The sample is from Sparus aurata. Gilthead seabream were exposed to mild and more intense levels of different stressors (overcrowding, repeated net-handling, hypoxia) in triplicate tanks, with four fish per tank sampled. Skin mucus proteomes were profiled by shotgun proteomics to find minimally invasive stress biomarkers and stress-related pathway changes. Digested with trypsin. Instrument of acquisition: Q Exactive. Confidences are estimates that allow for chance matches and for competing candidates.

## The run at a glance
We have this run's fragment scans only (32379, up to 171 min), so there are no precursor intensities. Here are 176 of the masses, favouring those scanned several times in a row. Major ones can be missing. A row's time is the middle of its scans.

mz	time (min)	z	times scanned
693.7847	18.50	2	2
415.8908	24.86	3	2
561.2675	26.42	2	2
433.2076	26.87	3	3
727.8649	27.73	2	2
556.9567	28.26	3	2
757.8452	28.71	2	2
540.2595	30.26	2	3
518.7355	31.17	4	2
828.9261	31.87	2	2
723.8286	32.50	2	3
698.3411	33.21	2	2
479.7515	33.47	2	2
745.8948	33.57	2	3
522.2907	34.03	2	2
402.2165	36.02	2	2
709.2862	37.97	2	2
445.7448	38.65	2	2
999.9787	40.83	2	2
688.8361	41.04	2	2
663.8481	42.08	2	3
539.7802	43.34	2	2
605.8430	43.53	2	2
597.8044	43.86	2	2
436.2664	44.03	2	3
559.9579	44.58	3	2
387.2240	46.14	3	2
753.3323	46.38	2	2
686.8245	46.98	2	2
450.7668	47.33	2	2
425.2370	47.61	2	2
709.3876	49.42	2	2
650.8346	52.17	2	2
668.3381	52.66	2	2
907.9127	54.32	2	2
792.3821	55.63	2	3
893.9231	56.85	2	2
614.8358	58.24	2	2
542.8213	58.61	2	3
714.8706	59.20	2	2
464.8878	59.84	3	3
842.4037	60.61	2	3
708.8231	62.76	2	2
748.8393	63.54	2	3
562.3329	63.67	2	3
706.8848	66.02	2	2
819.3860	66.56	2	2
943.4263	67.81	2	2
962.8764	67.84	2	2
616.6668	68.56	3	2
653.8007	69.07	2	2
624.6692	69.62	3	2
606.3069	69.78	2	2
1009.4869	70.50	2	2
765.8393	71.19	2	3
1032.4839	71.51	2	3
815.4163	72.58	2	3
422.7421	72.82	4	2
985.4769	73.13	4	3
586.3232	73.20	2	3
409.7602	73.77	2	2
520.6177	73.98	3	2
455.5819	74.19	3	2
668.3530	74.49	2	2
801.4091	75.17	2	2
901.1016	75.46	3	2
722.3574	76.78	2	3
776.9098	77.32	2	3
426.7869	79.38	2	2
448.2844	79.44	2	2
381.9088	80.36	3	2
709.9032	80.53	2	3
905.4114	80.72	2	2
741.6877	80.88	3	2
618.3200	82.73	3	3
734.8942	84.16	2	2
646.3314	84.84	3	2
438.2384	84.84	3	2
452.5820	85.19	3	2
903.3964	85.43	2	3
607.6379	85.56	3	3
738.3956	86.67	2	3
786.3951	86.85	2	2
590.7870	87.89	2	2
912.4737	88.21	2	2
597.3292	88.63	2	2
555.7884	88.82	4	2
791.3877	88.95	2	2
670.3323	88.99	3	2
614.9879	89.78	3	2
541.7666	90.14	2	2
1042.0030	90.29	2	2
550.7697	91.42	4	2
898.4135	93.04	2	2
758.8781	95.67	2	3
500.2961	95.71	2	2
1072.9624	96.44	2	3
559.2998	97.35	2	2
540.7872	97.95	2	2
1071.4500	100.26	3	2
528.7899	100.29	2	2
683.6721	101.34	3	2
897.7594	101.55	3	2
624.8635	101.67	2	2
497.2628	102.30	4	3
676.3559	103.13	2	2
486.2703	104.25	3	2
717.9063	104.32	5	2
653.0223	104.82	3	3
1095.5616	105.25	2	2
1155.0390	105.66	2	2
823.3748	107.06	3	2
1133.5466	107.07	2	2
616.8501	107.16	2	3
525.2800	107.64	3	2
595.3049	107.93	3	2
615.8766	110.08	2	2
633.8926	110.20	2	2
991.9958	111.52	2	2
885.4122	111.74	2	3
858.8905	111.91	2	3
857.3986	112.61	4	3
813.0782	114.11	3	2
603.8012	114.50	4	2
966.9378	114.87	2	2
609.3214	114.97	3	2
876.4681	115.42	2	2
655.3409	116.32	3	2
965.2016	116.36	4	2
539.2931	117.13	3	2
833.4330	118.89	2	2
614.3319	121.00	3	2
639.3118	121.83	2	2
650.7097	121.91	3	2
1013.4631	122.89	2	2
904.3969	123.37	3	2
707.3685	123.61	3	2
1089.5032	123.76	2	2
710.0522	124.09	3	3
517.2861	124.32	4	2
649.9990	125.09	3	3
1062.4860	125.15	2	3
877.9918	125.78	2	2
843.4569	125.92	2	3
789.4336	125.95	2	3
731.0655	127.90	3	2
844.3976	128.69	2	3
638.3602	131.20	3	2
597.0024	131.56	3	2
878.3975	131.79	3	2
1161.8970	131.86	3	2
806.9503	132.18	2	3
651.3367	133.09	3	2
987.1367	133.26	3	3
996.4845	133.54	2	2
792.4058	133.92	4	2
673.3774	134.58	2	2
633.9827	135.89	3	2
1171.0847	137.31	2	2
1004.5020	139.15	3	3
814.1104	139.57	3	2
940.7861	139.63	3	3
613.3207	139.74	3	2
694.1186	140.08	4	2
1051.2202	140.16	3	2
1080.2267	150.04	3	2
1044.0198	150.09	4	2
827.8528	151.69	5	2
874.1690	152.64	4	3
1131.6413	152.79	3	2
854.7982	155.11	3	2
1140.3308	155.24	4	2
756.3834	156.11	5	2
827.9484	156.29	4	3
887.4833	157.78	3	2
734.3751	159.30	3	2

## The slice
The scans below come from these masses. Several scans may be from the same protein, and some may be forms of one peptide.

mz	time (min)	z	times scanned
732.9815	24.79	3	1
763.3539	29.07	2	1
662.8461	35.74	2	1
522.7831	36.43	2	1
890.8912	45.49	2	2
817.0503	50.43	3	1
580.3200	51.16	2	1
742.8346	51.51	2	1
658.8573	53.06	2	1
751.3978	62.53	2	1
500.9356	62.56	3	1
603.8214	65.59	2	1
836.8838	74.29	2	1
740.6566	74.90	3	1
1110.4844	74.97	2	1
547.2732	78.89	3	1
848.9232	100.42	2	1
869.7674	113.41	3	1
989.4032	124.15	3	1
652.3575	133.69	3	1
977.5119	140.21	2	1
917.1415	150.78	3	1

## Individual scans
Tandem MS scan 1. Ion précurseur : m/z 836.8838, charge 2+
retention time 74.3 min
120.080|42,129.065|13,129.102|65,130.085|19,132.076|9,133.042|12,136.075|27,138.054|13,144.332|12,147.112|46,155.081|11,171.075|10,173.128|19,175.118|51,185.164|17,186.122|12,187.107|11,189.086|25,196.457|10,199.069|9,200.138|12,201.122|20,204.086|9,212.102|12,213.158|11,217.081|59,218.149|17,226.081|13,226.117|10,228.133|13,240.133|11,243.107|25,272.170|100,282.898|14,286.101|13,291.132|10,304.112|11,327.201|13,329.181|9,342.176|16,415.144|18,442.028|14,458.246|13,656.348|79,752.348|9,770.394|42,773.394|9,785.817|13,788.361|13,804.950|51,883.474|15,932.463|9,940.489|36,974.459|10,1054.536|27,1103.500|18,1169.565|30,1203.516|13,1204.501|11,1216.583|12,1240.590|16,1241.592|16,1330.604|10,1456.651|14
ID: TDSEADNGLNPTWPR, 0.99
Protein: 1-phosphatidylinositol 4,5-bisphosphate phosphodiesterase gamma (PLCG1, A0A671WFK0)
Marked peaks:
m/z 175.12: y1
m/z 189.09: a2
m/z 199.07: b2-18
m/z 200.14: internal LN-28
m/z 212.10: internal NP
m/z 217.08: b2
m/z 228.13: internal LN
m/z 272.17: y2
m/z 286.10: b3-18
m/z 304.11: b3
m/z 415.14: b4-18
m/z 458.25: y3
m/z 656.35: y5
m/z 770.39: y6
m/z 883.47: y7
m/z 940.49: y8
m/z 1054.54: y9
m/z 1169.57: y10
m/z 1240.59: y11
m/z 1241.59: y11 M+1

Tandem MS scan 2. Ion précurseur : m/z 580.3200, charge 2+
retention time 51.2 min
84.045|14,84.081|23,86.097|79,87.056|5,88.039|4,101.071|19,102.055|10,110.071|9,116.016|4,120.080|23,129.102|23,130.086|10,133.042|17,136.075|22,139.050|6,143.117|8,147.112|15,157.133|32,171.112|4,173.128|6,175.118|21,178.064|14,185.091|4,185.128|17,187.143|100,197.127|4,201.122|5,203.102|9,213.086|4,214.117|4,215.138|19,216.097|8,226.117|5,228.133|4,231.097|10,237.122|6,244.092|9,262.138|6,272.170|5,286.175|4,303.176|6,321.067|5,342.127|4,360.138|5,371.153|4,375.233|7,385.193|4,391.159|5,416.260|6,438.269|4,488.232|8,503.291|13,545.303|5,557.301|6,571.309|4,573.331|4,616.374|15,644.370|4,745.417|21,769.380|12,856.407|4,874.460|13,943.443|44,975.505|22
ID: ALTEEIQTVR, 0.99
Protein: Golgin B1 (golgb1, A0A671VXN4)
Marked peaks:
m/z 84.05: imm E-18
m/z 86.10: imm L/I
m/z 101.07: imm Q
m/z 102.06: imm E
m/z 157.13: a2
m/z 175.12: y1
m/z 185.13: b2
m/z 286.18: b3
m/z 342.13: internal TEE-18
m/z 360.14: internal TEE
m/z 375.23: y3
m/z 503.29: y4
m/z 571.31: precursor-18^2
m/z 616.37: y5
m/z 745.42: y6
m/z 874.46: y7
m/z 975.51: y8

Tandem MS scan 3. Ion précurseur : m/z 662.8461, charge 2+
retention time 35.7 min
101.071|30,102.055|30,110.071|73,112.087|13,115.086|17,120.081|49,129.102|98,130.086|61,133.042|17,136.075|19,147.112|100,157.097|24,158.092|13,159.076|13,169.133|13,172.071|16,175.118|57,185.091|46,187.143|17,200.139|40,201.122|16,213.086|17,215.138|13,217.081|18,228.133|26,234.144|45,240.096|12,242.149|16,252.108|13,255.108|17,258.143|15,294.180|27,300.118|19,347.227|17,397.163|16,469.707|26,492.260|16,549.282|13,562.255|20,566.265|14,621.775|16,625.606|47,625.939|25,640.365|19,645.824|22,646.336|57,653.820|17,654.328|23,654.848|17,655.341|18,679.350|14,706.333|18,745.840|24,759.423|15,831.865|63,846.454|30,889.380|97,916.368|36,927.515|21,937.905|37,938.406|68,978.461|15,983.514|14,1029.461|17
ID: NLNHSLPSDLSK, 0.99
Protein: non-specific serine/threonine protein kinase (STK38, A0A671VT25)
Marked peaks:
m/z 110.07: imm H
m/z 129.10: y1-18
m/z 130.09: y1-17
m/z 147.11: y1
m/z 200.14: a2
m/z 228.13: b2
m/z 234.14: y2
m/z 300.12: internal PSD
m/z 347.23: y3
m/z 492.26: y9^2
m/z 549.28: y5
m/z 566.27: b5
m/z 646.34: y6
m/z 654.33: precursor-17^2
m/z 679.35: b6
m/z 759.42: y7
m/z 846.45: y8
m/z 978.46: b9
m/z 983.51: y9

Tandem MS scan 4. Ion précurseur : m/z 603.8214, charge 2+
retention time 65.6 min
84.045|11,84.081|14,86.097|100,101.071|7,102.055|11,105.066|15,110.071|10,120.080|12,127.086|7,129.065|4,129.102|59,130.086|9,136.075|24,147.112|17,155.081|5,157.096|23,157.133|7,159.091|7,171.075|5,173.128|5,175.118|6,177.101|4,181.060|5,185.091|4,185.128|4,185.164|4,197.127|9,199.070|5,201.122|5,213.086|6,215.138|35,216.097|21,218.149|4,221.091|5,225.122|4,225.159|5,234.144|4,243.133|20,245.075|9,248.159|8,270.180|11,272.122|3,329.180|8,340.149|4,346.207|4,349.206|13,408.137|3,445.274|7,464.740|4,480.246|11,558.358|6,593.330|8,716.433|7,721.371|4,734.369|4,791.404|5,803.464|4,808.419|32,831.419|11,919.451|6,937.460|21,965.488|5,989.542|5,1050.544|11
ID: GVLESQLMTTK, 0.99
Protein: Golgin B1 (golgb1, A0A671VXN4)
Marked peaks:
m/z 84.05: imm E-18
m/z 84.08: imm K-17
m/z 86.10: imm L/I
m/z 101.07: imm Q
m/z 102.06: imm E
m/z 129.10: a2
m/z 130.09: y1-17
m/z 147.11: y1
m/z 157.10: b2
m/z 215.14: internal LE-28
m/z 216.10: internal SQ
m/z 225.12: internal LE-18
m/z 243.13: internal LE
m/z 248.16: y2
m/z 270.18: b3
m/z 329.18: internal SQL
m/z 349.21: y3
m/z 480.25: y4
m/z 593.33: y5
m/z 808.42: y7
m/z 919.45: y8-18
m/z 937.46: y8
m/z 1050.54: y9

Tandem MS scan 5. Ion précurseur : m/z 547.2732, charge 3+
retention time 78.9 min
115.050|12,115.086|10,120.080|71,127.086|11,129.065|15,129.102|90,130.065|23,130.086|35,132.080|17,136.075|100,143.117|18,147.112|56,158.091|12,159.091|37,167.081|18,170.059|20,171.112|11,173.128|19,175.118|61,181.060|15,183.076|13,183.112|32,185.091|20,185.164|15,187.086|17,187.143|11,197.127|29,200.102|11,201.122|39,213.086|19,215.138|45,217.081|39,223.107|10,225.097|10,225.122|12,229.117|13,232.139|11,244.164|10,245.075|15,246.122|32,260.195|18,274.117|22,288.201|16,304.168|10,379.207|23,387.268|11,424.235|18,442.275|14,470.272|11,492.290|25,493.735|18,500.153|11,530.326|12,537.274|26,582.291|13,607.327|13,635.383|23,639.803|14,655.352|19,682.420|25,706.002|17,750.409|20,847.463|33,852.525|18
ID: AQSWAALEELHAEGK, 0.50
Protein: Zgc:101765 (LOC115590166, A0A671TMT1), if the peptide is right
Marked peaks:
m/z 129.10: y1-18
m/z 130.09: y1-17
m/z 147.11: y1
m/z 159.09: imm W
m/z 183.08: b2-17
m/z 200.10: b2

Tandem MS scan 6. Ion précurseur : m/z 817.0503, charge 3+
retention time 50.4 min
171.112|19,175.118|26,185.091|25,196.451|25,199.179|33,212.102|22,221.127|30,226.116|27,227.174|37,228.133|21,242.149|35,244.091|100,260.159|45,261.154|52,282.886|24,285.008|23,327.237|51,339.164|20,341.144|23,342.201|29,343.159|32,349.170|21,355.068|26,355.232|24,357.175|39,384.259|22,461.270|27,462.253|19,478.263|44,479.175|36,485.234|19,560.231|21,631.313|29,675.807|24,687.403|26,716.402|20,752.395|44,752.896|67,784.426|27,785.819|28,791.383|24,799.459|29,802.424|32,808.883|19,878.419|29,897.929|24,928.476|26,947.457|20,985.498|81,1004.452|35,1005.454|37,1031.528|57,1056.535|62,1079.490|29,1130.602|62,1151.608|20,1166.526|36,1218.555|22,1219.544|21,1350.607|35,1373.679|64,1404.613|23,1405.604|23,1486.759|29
ID: GLAGLQDGQGSNPSSSNSSQDSLNK with an M+1 precursor, 0.85
Protein: PTPRF interacting protein alpha 1 (PPFIA1, A0A671XTI8)
Marked peaks:
m/z 171.11: b2
m/z 242.15: b3
m/z 261.15: y2
m/z 461.27: y4
m/z 675.81: y13^2
m/z 791.38: y7
m/z 878.42: y8
m/z 1079.49: y10
m/z 1166.53: y11
m/z 1350.61: y13

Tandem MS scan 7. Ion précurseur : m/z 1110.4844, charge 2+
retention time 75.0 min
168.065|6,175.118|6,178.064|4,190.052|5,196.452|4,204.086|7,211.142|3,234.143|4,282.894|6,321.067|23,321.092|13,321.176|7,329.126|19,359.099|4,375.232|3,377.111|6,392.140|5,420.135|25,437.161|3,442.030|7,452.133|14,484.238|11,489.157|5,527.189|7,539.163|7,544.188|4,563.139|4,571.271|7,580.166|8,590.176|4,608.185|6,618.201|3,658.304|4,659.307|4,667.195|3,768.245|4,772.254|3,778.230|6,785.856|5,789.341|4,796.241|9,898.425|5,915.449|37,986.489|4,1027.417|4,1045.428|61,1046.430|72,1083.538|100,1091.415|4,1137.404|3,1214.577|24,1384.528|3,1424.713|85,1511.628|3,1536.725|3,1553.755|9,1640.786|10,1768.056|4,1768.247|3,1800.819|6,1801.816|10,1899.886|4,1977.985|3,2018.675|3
ID: C[+57.0215]C[+57.0215]VC[+57.0215]SEPIMPAPGQEETVR, 0.99
Protein: LIM domain containing preferred translocation partner in lipoma (LPP, A0A671UUK3)
Marked peaks:
m/z 175.12: y1
m/z 211.14: internal PI
m/z 321.07: b2
m/z 359.10: internal C[+57.0215]SE-18
m/z 375.23: y3
m/z 377.11: internal C[+57.0215]SE
m/z 392.14: a3
m/z 420.14: b3
m/z 580.17: b4
m/z 667.20: b5
m/z 768.25: a6
m/z 778.23: b6-18
m/z 796.24: b6
m/z 898.43: y8-17
m/z 915.45: y8
m/z 986.49: y9
m/z 1083.54: y10
m/z 1137.40: b9
m/z 1214.58: y11
m/z 1424.71: y13
m/z 1536.73: y14-17
m/z 1553.76: y14
m/z 1640.79: y15
m/z 1800.82: y16
m/z 1801.82: y16 M+1
m/z 1899.89: y17

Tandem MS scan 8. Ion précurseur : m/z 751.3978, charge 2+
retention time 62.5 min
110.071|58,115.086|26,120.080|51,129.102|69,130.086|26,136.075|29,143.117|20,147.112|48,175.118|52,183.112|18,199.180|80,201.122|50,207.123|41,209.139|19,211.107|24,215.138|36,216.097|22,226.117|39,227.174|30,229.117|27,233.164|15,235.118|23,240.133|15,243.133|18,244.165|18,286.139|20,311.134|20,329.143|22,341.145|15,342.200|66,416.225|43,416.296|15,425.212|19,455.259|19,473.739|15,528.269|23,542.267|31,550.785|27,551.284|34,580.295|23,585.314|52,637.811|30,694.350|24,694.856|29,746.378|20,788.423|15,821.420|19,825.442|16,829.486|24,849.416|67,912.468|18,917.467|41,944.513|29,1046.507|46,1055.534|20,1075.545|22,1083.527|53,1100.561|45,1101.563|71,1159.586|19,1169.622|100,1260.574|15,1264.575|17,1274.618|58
ID: ILDLEEENERLK with an M+1 precursor, 0.99
Protein: Golgin B1 (golgb1, A0A671VXN4)
Marked peaks:
m/z 129.10: y1-18
m/z 130.09: y1-17
m/z 147.11: y1
m/z 199.18: a2
m/z 227.17: b2
m/z 342.20: b3
m/z 416.30: y3
m/z 580.30: y9^2
m/z 637.81: y10^2
m/z 694.35: y11^2
m/z 694.86: y11^2 M+1
m/z 788.42: y6
m/z 917.47: y7
m/z 1046.51: y8
m/z 1159.59: y9
m/z 1274.62: y10

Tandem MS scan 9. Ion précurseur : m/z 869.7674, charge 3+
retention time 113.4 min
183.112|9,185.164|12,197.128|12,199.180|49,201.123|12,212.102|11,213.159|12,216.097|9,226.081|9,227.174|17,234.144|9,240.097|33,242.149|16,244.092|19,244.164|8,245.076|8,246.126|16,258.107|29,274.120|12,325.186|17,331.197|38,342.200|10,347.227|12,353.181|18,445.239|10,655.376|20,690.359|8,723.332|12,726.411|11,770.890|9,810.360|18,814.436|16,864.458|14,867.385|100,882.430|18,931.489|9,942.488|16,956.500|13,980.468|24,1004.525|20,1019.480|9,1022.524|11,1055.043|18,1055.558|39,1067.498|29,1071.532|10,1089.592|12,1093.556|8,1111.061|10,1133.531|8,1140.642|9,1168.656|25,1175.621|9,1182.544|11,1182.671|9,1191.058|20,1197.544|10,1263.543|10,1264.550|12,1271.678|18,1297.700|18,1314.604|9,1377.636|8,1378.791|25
ID: LIDEVDRTLLENESLGSSC[+57.0215]ESLK, 0.98
Protein: Golgin B1 (golgb1, A0A671VXN4)
Marked peaks:
m/z 183.11: internal SL-18
m/z 199.18: a2
m/z 201.12: internal SL
m/z 216.10: internal EN-28
m/z 226.08: internal EN-18
m/z 227.17: b2
m/z 244.09: internal EN
m/z 245.08: internal DE
m/z 342.20: b3
m/z 347.23: y3
m/z 723.33: y6
m/z 770.89: b13^2
m/z 810.36: y7
m/z 867.39: y8
m/z 942.49: b8
m/z 980.47: y9
m/z 1019.48: y18^2
m/z 1055.56: b9
m/z 1067.50: y10
m/z 1133.53: y20^2
m/z 1168.66: b10
m/z 1182.54: y21-17^2
m/z 1191.06: y21^2
m/z 1297.70: b11

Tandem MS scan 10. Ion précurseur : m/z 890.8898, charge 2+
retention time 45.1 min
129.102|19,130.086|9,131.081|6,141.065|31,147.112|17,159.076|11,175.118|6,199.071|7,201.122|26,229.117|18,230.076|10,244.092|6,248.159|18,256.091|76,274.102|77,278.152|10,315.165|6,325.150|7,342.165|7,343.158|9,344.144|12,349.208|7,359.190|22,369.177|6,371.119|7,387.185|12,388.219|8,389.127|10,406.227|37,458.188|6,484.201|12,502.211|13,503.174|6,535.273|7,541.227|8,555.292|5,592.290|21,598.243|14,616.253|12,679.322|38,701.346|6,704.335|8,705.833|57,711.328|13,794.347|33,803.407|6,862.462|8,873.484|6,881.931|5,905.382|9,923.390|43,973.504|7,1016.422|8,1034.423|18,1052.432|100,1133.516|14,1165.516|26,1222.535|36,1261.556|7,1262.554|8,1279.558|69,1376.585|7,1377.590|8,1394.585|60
ID: GTDLDGGIEEDSGEGTTK, 0.99
Protein: Caspase-3 (CASP3, A0A671YFG9)
Marked peaks:
m/z 129.10: y1-18
m/z 130.09: y1-17
m/z 131.08: a2
m/z 141.07: b2-18
m/z 147.11: y1
m/z 159.08: b2
m/z 201.12: internal DL-28
m/z 229.12: internal DL
m/z 230.08: internal DGG
m/z 244.09: internal GEG
m/z 248.16: y2
m/z 256.09: b3-18
m/z 274.10: b3
m/z 343.16: internal LDGG
m/z 344.14: internal DLD
m/z 349.21: y3
m/z 359.19: a4
m/z 369.18: b4-18
m/z 387.19: b4
m/z 388.22: y4-18
m/z 389.13: internal EDSG
m/z 406.23: y4
m/z 484.20: b5-18
m/z 502.21: b5
m/z 535.27: y5
m/z 541.23: b6-18
m/z 592.29: y6
m/z 598.24: b7-18
m/z 616.25: b7
m/z 679.32: y7
m/z 711.33: b8-18
m/z 794.35: y8
m/z 905.38: y9-18
m/z 923.39: y9
m/z 1034.42: y10-18
m/z 1052.43: y10
m/z 1165.52: y11
m/z 1222.54: y12
m/z 1261.56: y13-18
m/z 1262.55: y13-18 M+1
m/z 1279.56: y13
m/z 1376.59: y14-18
m/z 1377.59: y14-18 M+1
m/z 1394.59: y14

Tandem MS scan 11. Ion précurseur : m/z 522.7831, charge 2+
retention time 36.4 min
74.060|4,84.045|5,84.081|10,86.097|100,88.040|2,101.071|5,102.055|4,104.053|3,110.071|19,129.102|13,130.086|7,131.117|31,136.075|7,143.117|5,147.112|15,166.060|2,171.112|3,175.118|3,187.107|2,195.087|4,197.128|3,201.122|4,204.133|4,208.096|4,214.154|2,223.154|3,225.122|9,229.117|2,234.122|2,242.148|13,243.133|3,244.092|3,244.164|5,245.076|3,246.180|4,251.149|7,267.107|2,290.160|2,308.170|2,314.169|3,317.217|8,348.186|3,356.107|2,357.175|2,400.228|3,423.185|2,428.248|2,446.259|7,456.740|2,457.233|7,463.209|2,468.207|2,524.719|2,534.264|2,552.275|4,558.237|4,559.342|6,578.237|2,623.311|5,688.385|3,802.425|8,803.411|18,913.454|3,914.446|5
ID: LQDELEGLK, 0.99
Protein: Golgin B1 (golgb1, A0A671VXN4)
Marked peaks:
m/z 84.05: imm E-18
m/z 84.08: imm K-17
m/z 86.10: imm L/I
m/z 88.04: imm D
m/z 101.07: imm Q
m/z 102.06: imm E
m/z 129.10: y1-18
m/z 130.09: y1-17
m/z 143.12: internal GL-28
m/z 147.11: y1
m/z 171.11: internal GL
m/z 214.15: a2
m/z 225.12: b2-17
m/z 242.15: b2
m/z 243.13: internal EL
m/z 244.09: internal QD
m/z 245.08: internal DE
m/z 317.22: y3
m/z 357.18: b3
m/z 428.25: y4-18
m/z 446.26: y4
m/z 457.23: y8-18^2
m/z 468.21: b4-18
m/z 559.34: y5
m/z 688.39: y6
m/z 803.41: y7
m/z 913.45: y8-18
m/z 914.45: y8-17

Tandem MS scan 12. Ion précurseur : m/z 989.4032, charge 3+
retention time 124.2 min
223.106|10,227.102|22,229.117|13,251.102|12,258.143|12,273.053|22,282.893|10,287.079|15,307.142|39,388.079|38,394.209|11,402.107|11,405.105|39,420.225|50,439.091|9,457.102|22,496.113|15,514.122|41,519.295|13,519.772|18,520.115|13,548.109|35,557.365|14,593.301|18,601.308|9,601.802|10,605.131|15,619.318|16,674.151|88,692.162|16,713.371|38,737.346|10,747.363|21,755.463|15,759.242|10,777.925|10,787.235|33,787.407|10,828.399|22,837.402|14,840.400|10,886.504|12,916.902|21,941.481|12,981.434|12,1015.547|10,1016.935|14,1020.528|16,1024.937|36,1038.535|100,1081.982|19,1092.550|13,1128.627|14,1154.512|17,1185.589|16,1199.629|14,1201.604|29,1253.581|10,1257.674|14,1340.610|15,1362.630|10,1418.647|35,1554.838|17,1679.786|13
ID: C[+39.9949]EDC[+57.0215]GSLLSEGDNQGC[+57.0215]YPLDGHVLC[+57.0215]K, 0.75
Protein: LIM domain containing preferred translocation partner in lipoma (LPP, A0A671UUK3), if the peptide is right
Marked peaks:
m/z 229.12: internal LD
m/z 258.14: internal GSL
m/z 273.05: b2
m/z 307.14: y2
m/z 388.08: b3
m/z 405.11: internal EDC[+57.0215]
m/z 420.23: y3
m/z 519.30: y4
m/z 519.77: y9^2
m/z 520.12: a4
m/z 548.11: b4
m/z 601.31: y10^2
m/z 605.13: b5
m/z 619.32: internal PLDGHV
m/z 674.15: b6-18
m/z 692.16: b6
m/z 713.37: y6
m/z 787.24: b7-18
m/z 828.40: y7
m/z 916.90: y16^2
m/z 941.48: y8
m/z 1020.53: y9-18
m/z 1024.94: y18^2
m/z 1038.54: y9
m/z 1201.60: y10
m/z 1418.65: y12

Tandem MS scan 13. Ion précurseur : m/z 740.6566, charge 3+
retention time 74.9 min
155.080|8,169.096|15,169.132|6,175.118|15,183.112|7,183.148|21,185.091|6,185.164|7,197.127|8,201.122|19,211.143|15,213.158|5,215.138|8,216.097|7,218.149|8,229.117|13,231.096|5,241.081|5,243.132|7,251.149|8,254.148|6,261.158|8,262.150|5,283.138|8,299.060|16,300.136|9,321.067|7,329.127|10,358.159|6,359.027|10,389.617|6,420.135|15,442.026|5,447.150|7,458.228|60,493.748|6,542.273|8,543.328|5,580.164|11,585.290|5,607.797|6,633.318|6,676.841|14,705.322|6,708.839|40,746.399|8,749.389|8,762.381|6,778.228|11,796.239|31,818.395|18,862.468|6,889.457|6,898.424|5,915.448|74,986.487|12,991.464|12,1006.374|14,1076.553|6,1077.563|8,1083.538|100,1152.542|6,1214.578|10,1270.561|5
The same neutral mass as scan 7, in a different charge state and at about the same time. Recurring here: that scan's b3, b4, b6, y1, y8, y9, y10 and y11.
ID: C[+57.0215]C[+57.0215]VC[+57.0215]SEPIMPAPGQEETVR, 0.99
Protein: LIM domain containing preferred translocation partner in lipoma (LPP, A0A671UUK3)
Marked peaks:
m/z 155.08: internal PG
m/z 169.10: internal PA
m/z 175.12: y1
m/z 183.11: internal TV-18
m/z 183.15: internal PI-28
m/z 201.12: internal TV
m/z 211.14: internal PI
m/z 231.10: internal ET
m/z 283.14: internal PGQ
m/z 300.14: internal MPA
m/z 321.07: b2
m/z 420.14: b3
m/z 458.23: y8^2
m/z 493.75: y9^2
m/z 542.27: y10^2
m/z 580.16: b4
m/z 607.80: y11^2
m/z 633.32: y5
m/z 778.23: b6-18
m/z 796.24: b6
m/z 818.40: y7
m/z 898.42: y8-17
m/z 915.45: y8
m/z 986.49: y9
m/z 1006.37: b8
m/z 1083.54: y10
m/z 1214.58: y11

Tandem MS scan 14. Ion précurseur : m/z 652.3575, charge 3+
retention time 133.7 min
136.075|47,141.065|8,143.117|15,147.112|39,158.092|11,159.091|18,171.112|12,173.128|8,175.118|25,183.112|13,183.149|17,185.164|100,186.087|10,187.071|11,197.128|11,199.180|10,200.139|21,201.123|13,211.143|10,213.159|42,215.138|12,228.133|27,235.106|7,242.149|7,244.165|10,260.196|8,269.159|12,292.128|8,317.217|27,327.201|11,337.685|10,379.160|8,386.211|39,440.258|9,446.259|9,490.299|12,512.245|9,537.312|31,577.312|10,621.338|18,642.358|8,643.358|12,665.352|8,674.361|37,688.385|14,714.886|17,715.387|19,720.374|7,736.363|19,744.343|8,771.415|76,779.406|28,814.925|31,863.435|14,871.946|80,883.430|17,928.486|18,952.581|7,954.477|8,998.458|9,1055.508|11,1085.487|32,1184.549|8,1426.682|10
Relative to scan 11, this peptide measures about 910.50 Da heavier. Recurring here: that scan's y1, y3, y4 and y6.
ID: VLNAEVERLQDELEGLK, 0.90
Protein: Golgin B1 (golgb1, A0A671VXN4)
Marked peaks:
m/z 147.11: y1
m/z 185.16: a2
m/z 213.16: b2
m/z 260.20: y2
m/z 317.22: y3
m/z 327.20: b3
m/z 446.26: y4
m/z 665.35: y11^2
m/z 688.39: y6
m/z 714.89: y12^2
m/z 715.39: y12^2 M+1
m/z 779.41: y13^2
m/z 814.93: y14^2
m/z 863.44: y15-17^2
m/z 871.95: y15^2
m/z 928.49: y16^2

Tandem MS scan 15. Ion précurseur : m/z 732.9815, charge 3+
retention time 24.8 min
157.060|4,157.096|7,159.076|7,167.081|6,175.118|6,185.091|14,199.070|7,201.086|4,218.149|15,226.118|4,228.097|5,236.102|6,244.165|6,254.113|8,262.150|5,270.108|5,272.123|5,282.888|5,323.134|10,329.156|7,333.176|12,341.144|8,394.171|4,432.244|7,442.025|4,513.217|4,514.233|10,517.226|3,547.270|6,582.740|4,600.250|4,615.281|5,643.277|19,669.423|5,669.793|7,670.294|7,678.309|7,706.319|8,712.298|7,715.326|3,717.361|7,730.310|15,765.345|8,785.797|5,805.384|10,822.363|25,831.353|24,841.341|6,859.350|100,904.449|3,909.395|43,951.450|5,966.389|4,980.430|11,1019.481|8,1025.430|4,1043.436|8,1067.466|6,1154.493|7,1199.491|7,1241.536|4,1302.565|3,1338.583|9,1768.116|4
ID: RGDGQESEPSSSASGSMDVDAK, 0.99
Protein: Caspase-3 (CASP3, A0A671YFG9)
Marked peaks:
m/z 157.10: internal PS-28
m/z 159.08: internal SA
m/z 167.08: internal PS-18
m/z 185.09: internal PS
m/z 218.15: y2
m/z 254.11: internal PSS-18
m/z 272.12: internal PSS
m/z 329.16: b3
m/z 333.18: y3
m/z 432.24: y4
m/z 513.22: b10-18^2
m/z 514.23: b5
m/z 517.23: internal PSSSAS
m/z 547.27: y5
m/z 600.25: b12-18^2
m/z 615.28: a6
m/z 643.28: b6
m/z 669.79: y14^2
m/z 670.29: y14^2 M+1
m/z 678.31: y6
m/z 712.30: b7-18
m/z 730.31: b7
m/z 765.35: y7
m/z 822.36: y8
m/z 831.35: a8
m/z 841.34: b8-18
m/z 859.35: b8
m/z 909.40: y9
m/z 980.43: y10
m/z 1025.43: b10-18
m/z 1043.44: b10
m/z 1067.47: y11
m/z 1154.49: y12
m/z 1199.49: b12-18
m/z 1241.54: y13
m/z 1338.58: y14

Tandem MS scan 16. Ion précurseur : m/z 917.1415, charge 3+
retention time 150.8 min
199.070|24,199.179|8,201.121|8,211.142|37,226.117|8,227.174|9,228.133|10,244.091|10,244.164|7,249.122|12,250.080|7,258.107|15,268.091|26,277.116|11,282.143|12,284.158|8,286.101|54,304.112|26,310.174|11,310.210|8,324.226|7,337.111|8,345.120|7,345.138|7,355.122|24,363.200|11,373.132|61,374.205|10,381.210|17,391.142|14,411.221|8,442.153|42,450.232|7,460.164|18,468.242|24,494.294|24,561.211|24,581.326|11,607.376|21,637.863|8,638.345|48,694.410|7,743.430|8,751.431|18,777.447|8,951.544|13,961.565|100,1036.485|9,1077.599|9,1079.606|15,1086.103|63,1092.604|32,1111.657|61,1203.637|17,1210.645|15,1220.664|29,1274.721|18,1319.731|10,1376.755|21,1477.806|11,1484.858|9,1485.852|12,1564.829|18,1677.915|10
ID: [+42.0106]-SSSSSTPPSVLLSTGVQMPLLGLGTYK, 0.90
Protein: Zgc:101765 (LOC115590166, A0A671TMT1)
Marked peaks:
m/z 199.07: b2-18
m/z 199.18: internal LL-28
m/z 201.12: internal LS
m/z 211.14: internal PL
m/z 227.17: internal LL
m/z 228.13: internal VQ
m/z 282.14: internal PPS
m/z 284.16: internal PSV
m/z 286.10: b3-18
m/z 304.11: b3
m/z 310.17: y2
m/z 324.23: internal PLL
m/z 373.13: b4-18
m/z 381.21: internal PPSV
m/z 391.14: b4
m/z 411.22: y3
m/z 450.23: y4-18
m/z 460.16: b5-18
m/z 468.24: y4
m/z 494.29: internal PPSVL
m/z 561.21: b6-18
m/z 581.33: y5
m/z 607.38: internal PPSVLL
m/z 638.35: y6
m/z 751.43: y7
m/z 961.57: y9
m/z 1077.60: y21-17^2
m/z 1086.10: y21^2
m/z 1092.60: y10
m/z 1203.64: y11-17
m/z 1220.66: y11
m/z 1319.73: y12
m/z 1376.76: y13
m/z 1477.81: y14
m/z 1564.83: y15
m/z 1677.92: y16

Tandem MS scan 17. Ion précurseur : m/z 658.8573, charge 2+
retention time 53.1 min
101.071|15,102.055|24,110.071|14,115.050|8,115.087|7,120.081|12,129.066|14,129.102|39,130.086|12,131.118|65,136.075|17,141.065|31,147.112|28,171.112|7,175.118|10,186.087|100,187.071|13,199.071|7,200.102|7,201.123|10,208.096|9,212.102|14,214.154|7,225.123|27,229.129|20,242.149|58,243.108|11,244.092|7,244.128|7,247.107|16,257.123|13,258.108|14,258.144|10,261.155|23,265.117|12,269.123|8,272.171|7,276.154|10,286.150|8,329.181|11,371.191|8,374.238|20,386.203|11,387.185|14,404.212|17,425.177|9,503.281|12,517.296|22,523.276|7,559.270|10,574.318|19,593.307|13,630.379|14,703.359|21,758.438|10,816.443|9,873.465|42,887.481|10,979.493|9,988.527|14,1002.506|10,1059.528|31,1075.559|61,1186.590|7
ID: LQSTEQLLQEK, 0.99
Protein: Golgin B1 (golgb1, A0A671VXN4)
Marked peaks:
m/z 101.07: imm Q
m/z 102.06: imm E
m/z 129.10: y1-18
m/z 130.09: y1-17
m/z 147.11: y1
m/z 214.15: a2
m/z 225.12: b2-17
m/z 242.15: b2
m/z 258.14: y2-18
m/z 276.15: y2
m/z 329.18: b3
m/z 371.19: internal EQL
m/z 386.20: y3-18
m/z 387.19: y3-17
m/z 404.21: y3
m/z 517.30: y4
m/z 559.27: b5
m/z 593.31: y10-18^2
m/z 630.38: y5
m/z 758.44: y6
m/z 887.48: y7
m/z 988.53: y8
m/z 1075.56: y9
m/z 1186.59: y10-17
Apparently also in the isolation window: GGAAGEGLEAELNK [z=2] - b2 115.05, b3 186.09, b4 257.12, y2 261.16, y3 374.24, y4 503.28, y5 574.32, y6 703.36, y7 816.44, y8 873.47, y9 1002.51, y10 1059.53

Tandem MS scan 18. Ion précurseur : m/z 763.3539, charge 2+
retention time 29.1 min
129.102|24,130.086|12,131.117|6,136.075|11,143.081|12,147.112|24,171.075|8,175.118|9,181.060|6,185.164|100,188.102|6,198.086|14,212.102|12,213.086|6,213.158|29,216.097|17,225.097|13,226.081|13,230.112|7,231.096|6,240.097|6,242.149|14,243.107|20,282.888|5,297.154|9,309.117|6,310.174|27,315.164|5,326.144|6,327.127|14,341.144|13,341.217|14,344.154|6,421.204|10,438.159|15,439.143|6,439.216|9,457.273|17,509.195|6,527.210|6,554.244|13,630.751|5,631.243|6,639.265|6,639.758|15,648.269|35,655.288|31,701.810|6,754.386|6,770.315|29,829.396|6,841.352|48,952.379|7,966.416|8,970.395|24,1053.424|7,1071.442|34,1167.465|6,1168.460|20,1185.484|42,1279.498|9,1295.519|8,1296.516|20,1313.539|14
ID: VIQNTEADTDEYK, 0.99
Protein: Rho/rac guanine nucleotide exchange factor (GEF) 18a (arhgef18a, A0A671Z001)
Marked peaks:
m/z 129.10: y1-18
m/z 130.09: y1-17
m/z 136.08: imm Y
m/z 147.11: y1
m/z 185.16: a2
m/z 188.10: internal NT-28
m/z 198.09: internal NT-18
m/z 213.09: internal TE-18
m/z 213.16: b2
m/z 216.10: internal NT
m/z 231.10: internal TE
m/z 242.15: internal IQ
m/z 243.11: internal QN
m/z 310.17: y2
m/z 326.14: internal QNT-18
m/z 341.22: b3
m/z 344.15: internal QNT
m/z 421.20: y3-18
m/z 439.22: y3
m/z 554.24: y4
m/z 648.27: y11-18^2
m/z 655.29: y5
m/z 770.32: y6
m/z 841.35: y7
m/z 952.38: y8-18
m/z 970.40: y8
m/z 1053.42: y9-18
m/z 1071.44: y9
m/z 1167.47: y10-18
m/z 1168.46: y10-17
m/z 1185.48: y10
m/z 1296.52: y11-17
m/z 1313.54: y11

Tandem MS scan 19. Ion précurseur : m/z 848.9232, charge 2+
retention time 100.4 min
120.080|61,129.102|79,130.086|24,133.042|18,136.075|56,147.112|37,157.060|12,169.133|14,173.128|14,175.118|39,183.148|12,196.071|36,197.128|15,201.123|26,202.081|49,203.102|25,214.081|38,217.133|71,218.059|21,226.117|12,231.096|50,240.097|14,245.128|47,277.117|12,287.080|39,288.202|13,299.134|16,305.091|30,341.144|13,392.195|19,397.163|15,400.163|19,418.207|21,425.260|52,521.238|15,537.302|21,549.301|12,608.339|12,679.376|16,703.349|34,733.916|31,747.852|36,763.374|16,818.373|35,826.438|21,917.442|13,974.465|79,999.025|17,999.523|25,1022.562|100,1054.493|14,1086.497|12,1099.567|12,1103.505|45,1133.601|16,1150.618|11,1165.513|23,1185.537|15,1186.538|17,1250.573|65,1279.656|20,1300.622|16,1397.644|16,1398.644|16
ID: GC[+57.0215]SIEQPVFAANYIK, 0.99
Protein: WBP2 N-terminal like (wbp2nl, A0A671UR29)
Marked peaks:
m/z 120.08: imm F
m/z 129.10: y1-18
m/z 130.09: y1-17
m/z 133.04: imm C(cam)
m/z 136.08: imm Y
m/z 147.11: y1
m/z 218.06: b2
m/z 287.08: b3-18
m/z 305.09: b3
m/z 400.16: b4-18
m/z 537.30: y4
m/z 608.34: y5
m/z 679.38: y6
m/z 826.44: y7
m/z 1022.56: y9
m/z 1133.60: y10-17
m/z 1150.62: y10
m/z 1279.66: y11

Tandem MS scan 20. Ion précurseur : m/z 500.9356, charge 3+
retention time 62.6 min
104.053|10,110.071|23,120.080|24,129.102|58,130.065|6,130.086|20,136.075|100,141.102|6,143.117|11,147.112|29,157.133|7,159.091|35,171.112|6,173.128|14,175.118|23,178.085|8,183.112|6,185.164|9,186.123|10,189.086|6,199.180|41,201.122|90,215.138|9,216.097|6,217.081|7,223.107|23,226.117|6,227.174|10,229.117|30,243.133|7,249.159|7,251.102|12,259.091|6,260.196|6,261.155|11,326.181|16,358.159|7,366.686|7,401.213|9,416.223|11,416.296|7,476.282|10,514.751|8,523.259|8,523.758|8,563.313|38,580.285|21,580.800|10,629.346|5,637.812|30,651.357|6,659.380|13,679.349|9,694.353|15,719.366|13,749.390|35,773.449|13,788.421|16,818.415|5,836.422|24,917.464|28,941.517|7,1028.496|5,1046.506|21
ID: ILDLEEENERLK, 0.99
Protein: Golgin B1 (golgb1, A0A671VXN4)
Marked peaks:
m/z 129.10: y1-18
m/z 130.09: y1-17
m/z 147.11: y1
m/z 199.18: a2
m/z 227.17: b2
m/z 260.20: y2
m/z 358.16: internal DLE
m/z 416.30: y3
m/z 514.75: y8-18^2
m/z 523.76: y8^2
m/z 637.81: y10^2
m/z 659.38: y5
m/z 694.35: y11^2
m/z 788.42: y6
m/z 917.46: y7
m/z 1028.50: y8-18
m/z 1046.51: y8

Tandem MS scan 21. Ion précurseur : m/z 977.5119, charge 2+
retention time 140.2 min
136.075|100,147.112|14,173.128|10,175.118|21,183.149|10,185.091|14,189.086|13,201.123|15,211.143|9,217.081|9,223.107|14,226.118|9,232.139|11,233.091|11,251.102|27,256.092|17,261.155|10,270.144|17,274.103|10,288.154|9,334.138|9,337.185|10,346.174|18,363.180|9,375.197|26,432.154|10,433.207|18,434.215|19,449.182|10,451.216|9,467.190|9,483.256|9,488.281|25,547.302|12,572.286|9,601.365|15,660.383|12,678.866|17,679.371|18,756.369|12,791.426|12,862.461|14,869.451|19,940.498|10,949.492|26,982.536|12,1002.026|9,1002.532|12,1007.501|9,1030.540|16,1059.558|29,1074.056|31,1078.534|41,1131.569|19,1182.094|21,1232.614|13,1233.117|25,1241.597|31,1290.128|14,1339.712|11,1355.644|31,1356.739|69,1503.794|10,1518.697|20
ID: YSLSFPSIGQC[+57.0215]IIINNK, 0.99
Protein: Caspase-3 (CASP3, A0A671YFG9)
Marked peaks:
m/z 136.08: imm Y
m/z 147.11: y1
m/z 223.11: a2
m/z 233.09: b2-18
m/z 251.10: b2
m/z 261.16: y2
m/z 270.14: internal SLS-18
m/z 288.15: internal SLS
m/z 346.17: b3-18
m/z 375.20: y3
m/z 433.21: b4-18
m/z 451.22: b4
m/z 483.26: internal PSIGQ
m/z 488.28: y4
m/z 601.37: y5
m/z 678.87: y12^2
m/z 679.37: y12^2 M+1
m/z 1002.53: y8
m/z 1059.56: y9
m/z 1503.79: y13
Apparently also in the isolation window: GSEYYNYESAMILAMGR [z=2] - y1 175.12, y2 232.14, b3 274.10, y3 363.18, y4 434.22, y5 547.30, y6 660.38, y7 791.43, y8 862.46, y9 949.49, y10 1078.53, y11 1241.60, y12 1355.64, y13 1518.70

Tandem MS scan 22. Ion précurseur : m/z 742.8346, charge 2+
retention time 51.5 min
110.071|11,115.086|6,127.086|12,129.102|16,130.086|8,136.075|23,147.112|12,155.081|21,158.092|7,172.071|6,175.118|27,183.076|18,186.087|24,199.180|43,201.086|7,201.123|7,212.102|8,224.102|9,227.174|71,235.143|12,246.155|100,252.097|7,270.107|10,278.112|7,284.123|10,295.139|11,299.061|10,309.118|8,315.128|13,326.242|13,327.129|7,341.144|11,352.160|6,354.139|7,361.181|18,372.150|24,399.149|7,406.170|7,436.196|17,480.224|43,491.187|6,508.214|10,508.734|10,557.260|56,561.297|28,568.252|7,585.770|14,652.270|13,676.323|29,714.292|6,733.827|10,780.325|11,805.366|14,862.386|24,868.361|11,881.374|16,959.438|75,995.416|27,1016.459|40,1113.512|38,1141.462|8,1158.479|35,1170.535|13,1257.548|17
ID: [+42.0106]-SANGPGPGEDSIDAR, 0.99
Protein: Caspase-3 (CASP3, A0A671YFG9)
Marked peaks:
m/z 127.09: internal GP-28
m/z 155.08: internal GP
m/z 158.09: y1-17
m/z 172.07: internal NG
m/z 175.12: y1
m/z 183.08: b2-18
m/z 186.09: internal AN
m/z 201.09: b2
m/z 201.12: internal SI
m/z 212.10: internal GPG
m/z 246.16: y2
m/z 284.12: internal PGE
m/z 315.13: b3
m/z 341.14: internal GPGE
m/z 354.14: b4-18
m/z 361.18: y3
m/z 372.15: b4
m/z 399.15: internal PGED
m/z 480.22: y9^2
m/z 508.21: b6-18
m/z 508.73: y10^2
m/z 557.26: y11^2
m/z 561.30: y5
m/z 585.77: y12^2
m/z 676.32: y6
m/z 733.83: precursor-18^2
m/z 805.37: y7
m/z 862.39: y8
m/z 959.44: y9
m/z 1016.46: y10
m/z 1113.51: y11
m/z 1170.54: y12

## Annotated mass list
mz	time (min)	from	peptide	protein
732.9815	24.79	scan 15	RGDGQESEPSSSASGSMDVDAK	CASP3
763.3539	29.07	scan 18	VIQNTEADTDEYK	arhgef18a
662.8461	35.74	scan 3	NLNHSLPSDLSK	STK38
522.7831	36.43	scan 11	LQDELEGLK	golgb1
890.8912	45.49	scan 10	GTDLDGGIEEDSGEGTTK	CASP3
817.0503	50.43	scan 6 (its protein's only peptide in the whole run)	GLAGLQDGQGSNPSSSNSSQDSLNK with an M+1 precursor	PPFIA1 (rests on one peptide)
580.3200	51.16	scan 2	ALTEEIQTVR	golgb1
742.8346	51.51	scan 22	[+42.0106]-SANGPGPGEDSIDAR	CASP3
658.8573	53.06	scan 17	LQSTEQLLQEK	golgb1
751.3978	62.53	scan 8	ILDLEEENERLK with an M+1 precursor	golgb1
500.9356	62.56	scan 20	ILDLEEENERLK	golgb1
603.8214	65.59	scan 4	GVLESQLMTTK	golgb1
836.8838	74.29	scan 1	TDSEADNGLNPTWPR	PLCG1
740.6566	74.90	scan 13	C[+57.0215]C[+57.0215]VC[+57.0215]SEPIMPAPGQEETVR	LPP
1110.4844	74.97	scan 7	C[+57.0215]C[+57.0215]VC[+57.0215]SEPIMPAPGQEETVR	LPP
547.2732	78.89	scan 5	AQSWAALEELHAEGK (only a guess)	Zgc:101765 (A0A671TMT1), if the peptide is right
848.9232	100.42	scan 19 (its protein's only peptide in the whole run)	GC[+57.0215]SIEQPVFAANYIK	wbp2nl (rests on one peptide)
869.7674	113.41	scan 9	LIDEVDRTLLENESLGSSC[+57.0215]ESLK	golgb1
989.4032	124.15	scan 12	C[+39.9949]EDC[+57.0215]GSLLSEGDNQGC[+57.0215]YPLDGHVLC[+57.0215]K (uncertain)	LPP, if the peptide is right
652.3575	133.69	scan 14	VLNAEVERLQDELEGLK	golgb1
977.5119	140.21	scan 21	YSLSFPSIGQC[+57.0215]IIINNK	CASP3
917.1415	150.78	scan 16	[+42.0106]-SSSSSTPPSVLLSTGVQMPLLGLGTYK	Zgc:101765 (A0A671TMT1)

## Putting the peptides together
- Scans 2, 4, 8, 9, 11, 14, 17 and 20: 7 peptides of Golgin B1 (golgb1, A0A671VXN4). These scans cover residues 191-201, 1029-1039, 1293-1302, 1529-1551, 1667-1678 and 1692-1708 of its 2993 residues.
- Scans 10, 15, 21 and 22: 4 peptides of Caspase-3 (CASP3, A0A671YFG9). These scans cover residues 2-38, 46-62 and 174-191 of its 282 residues.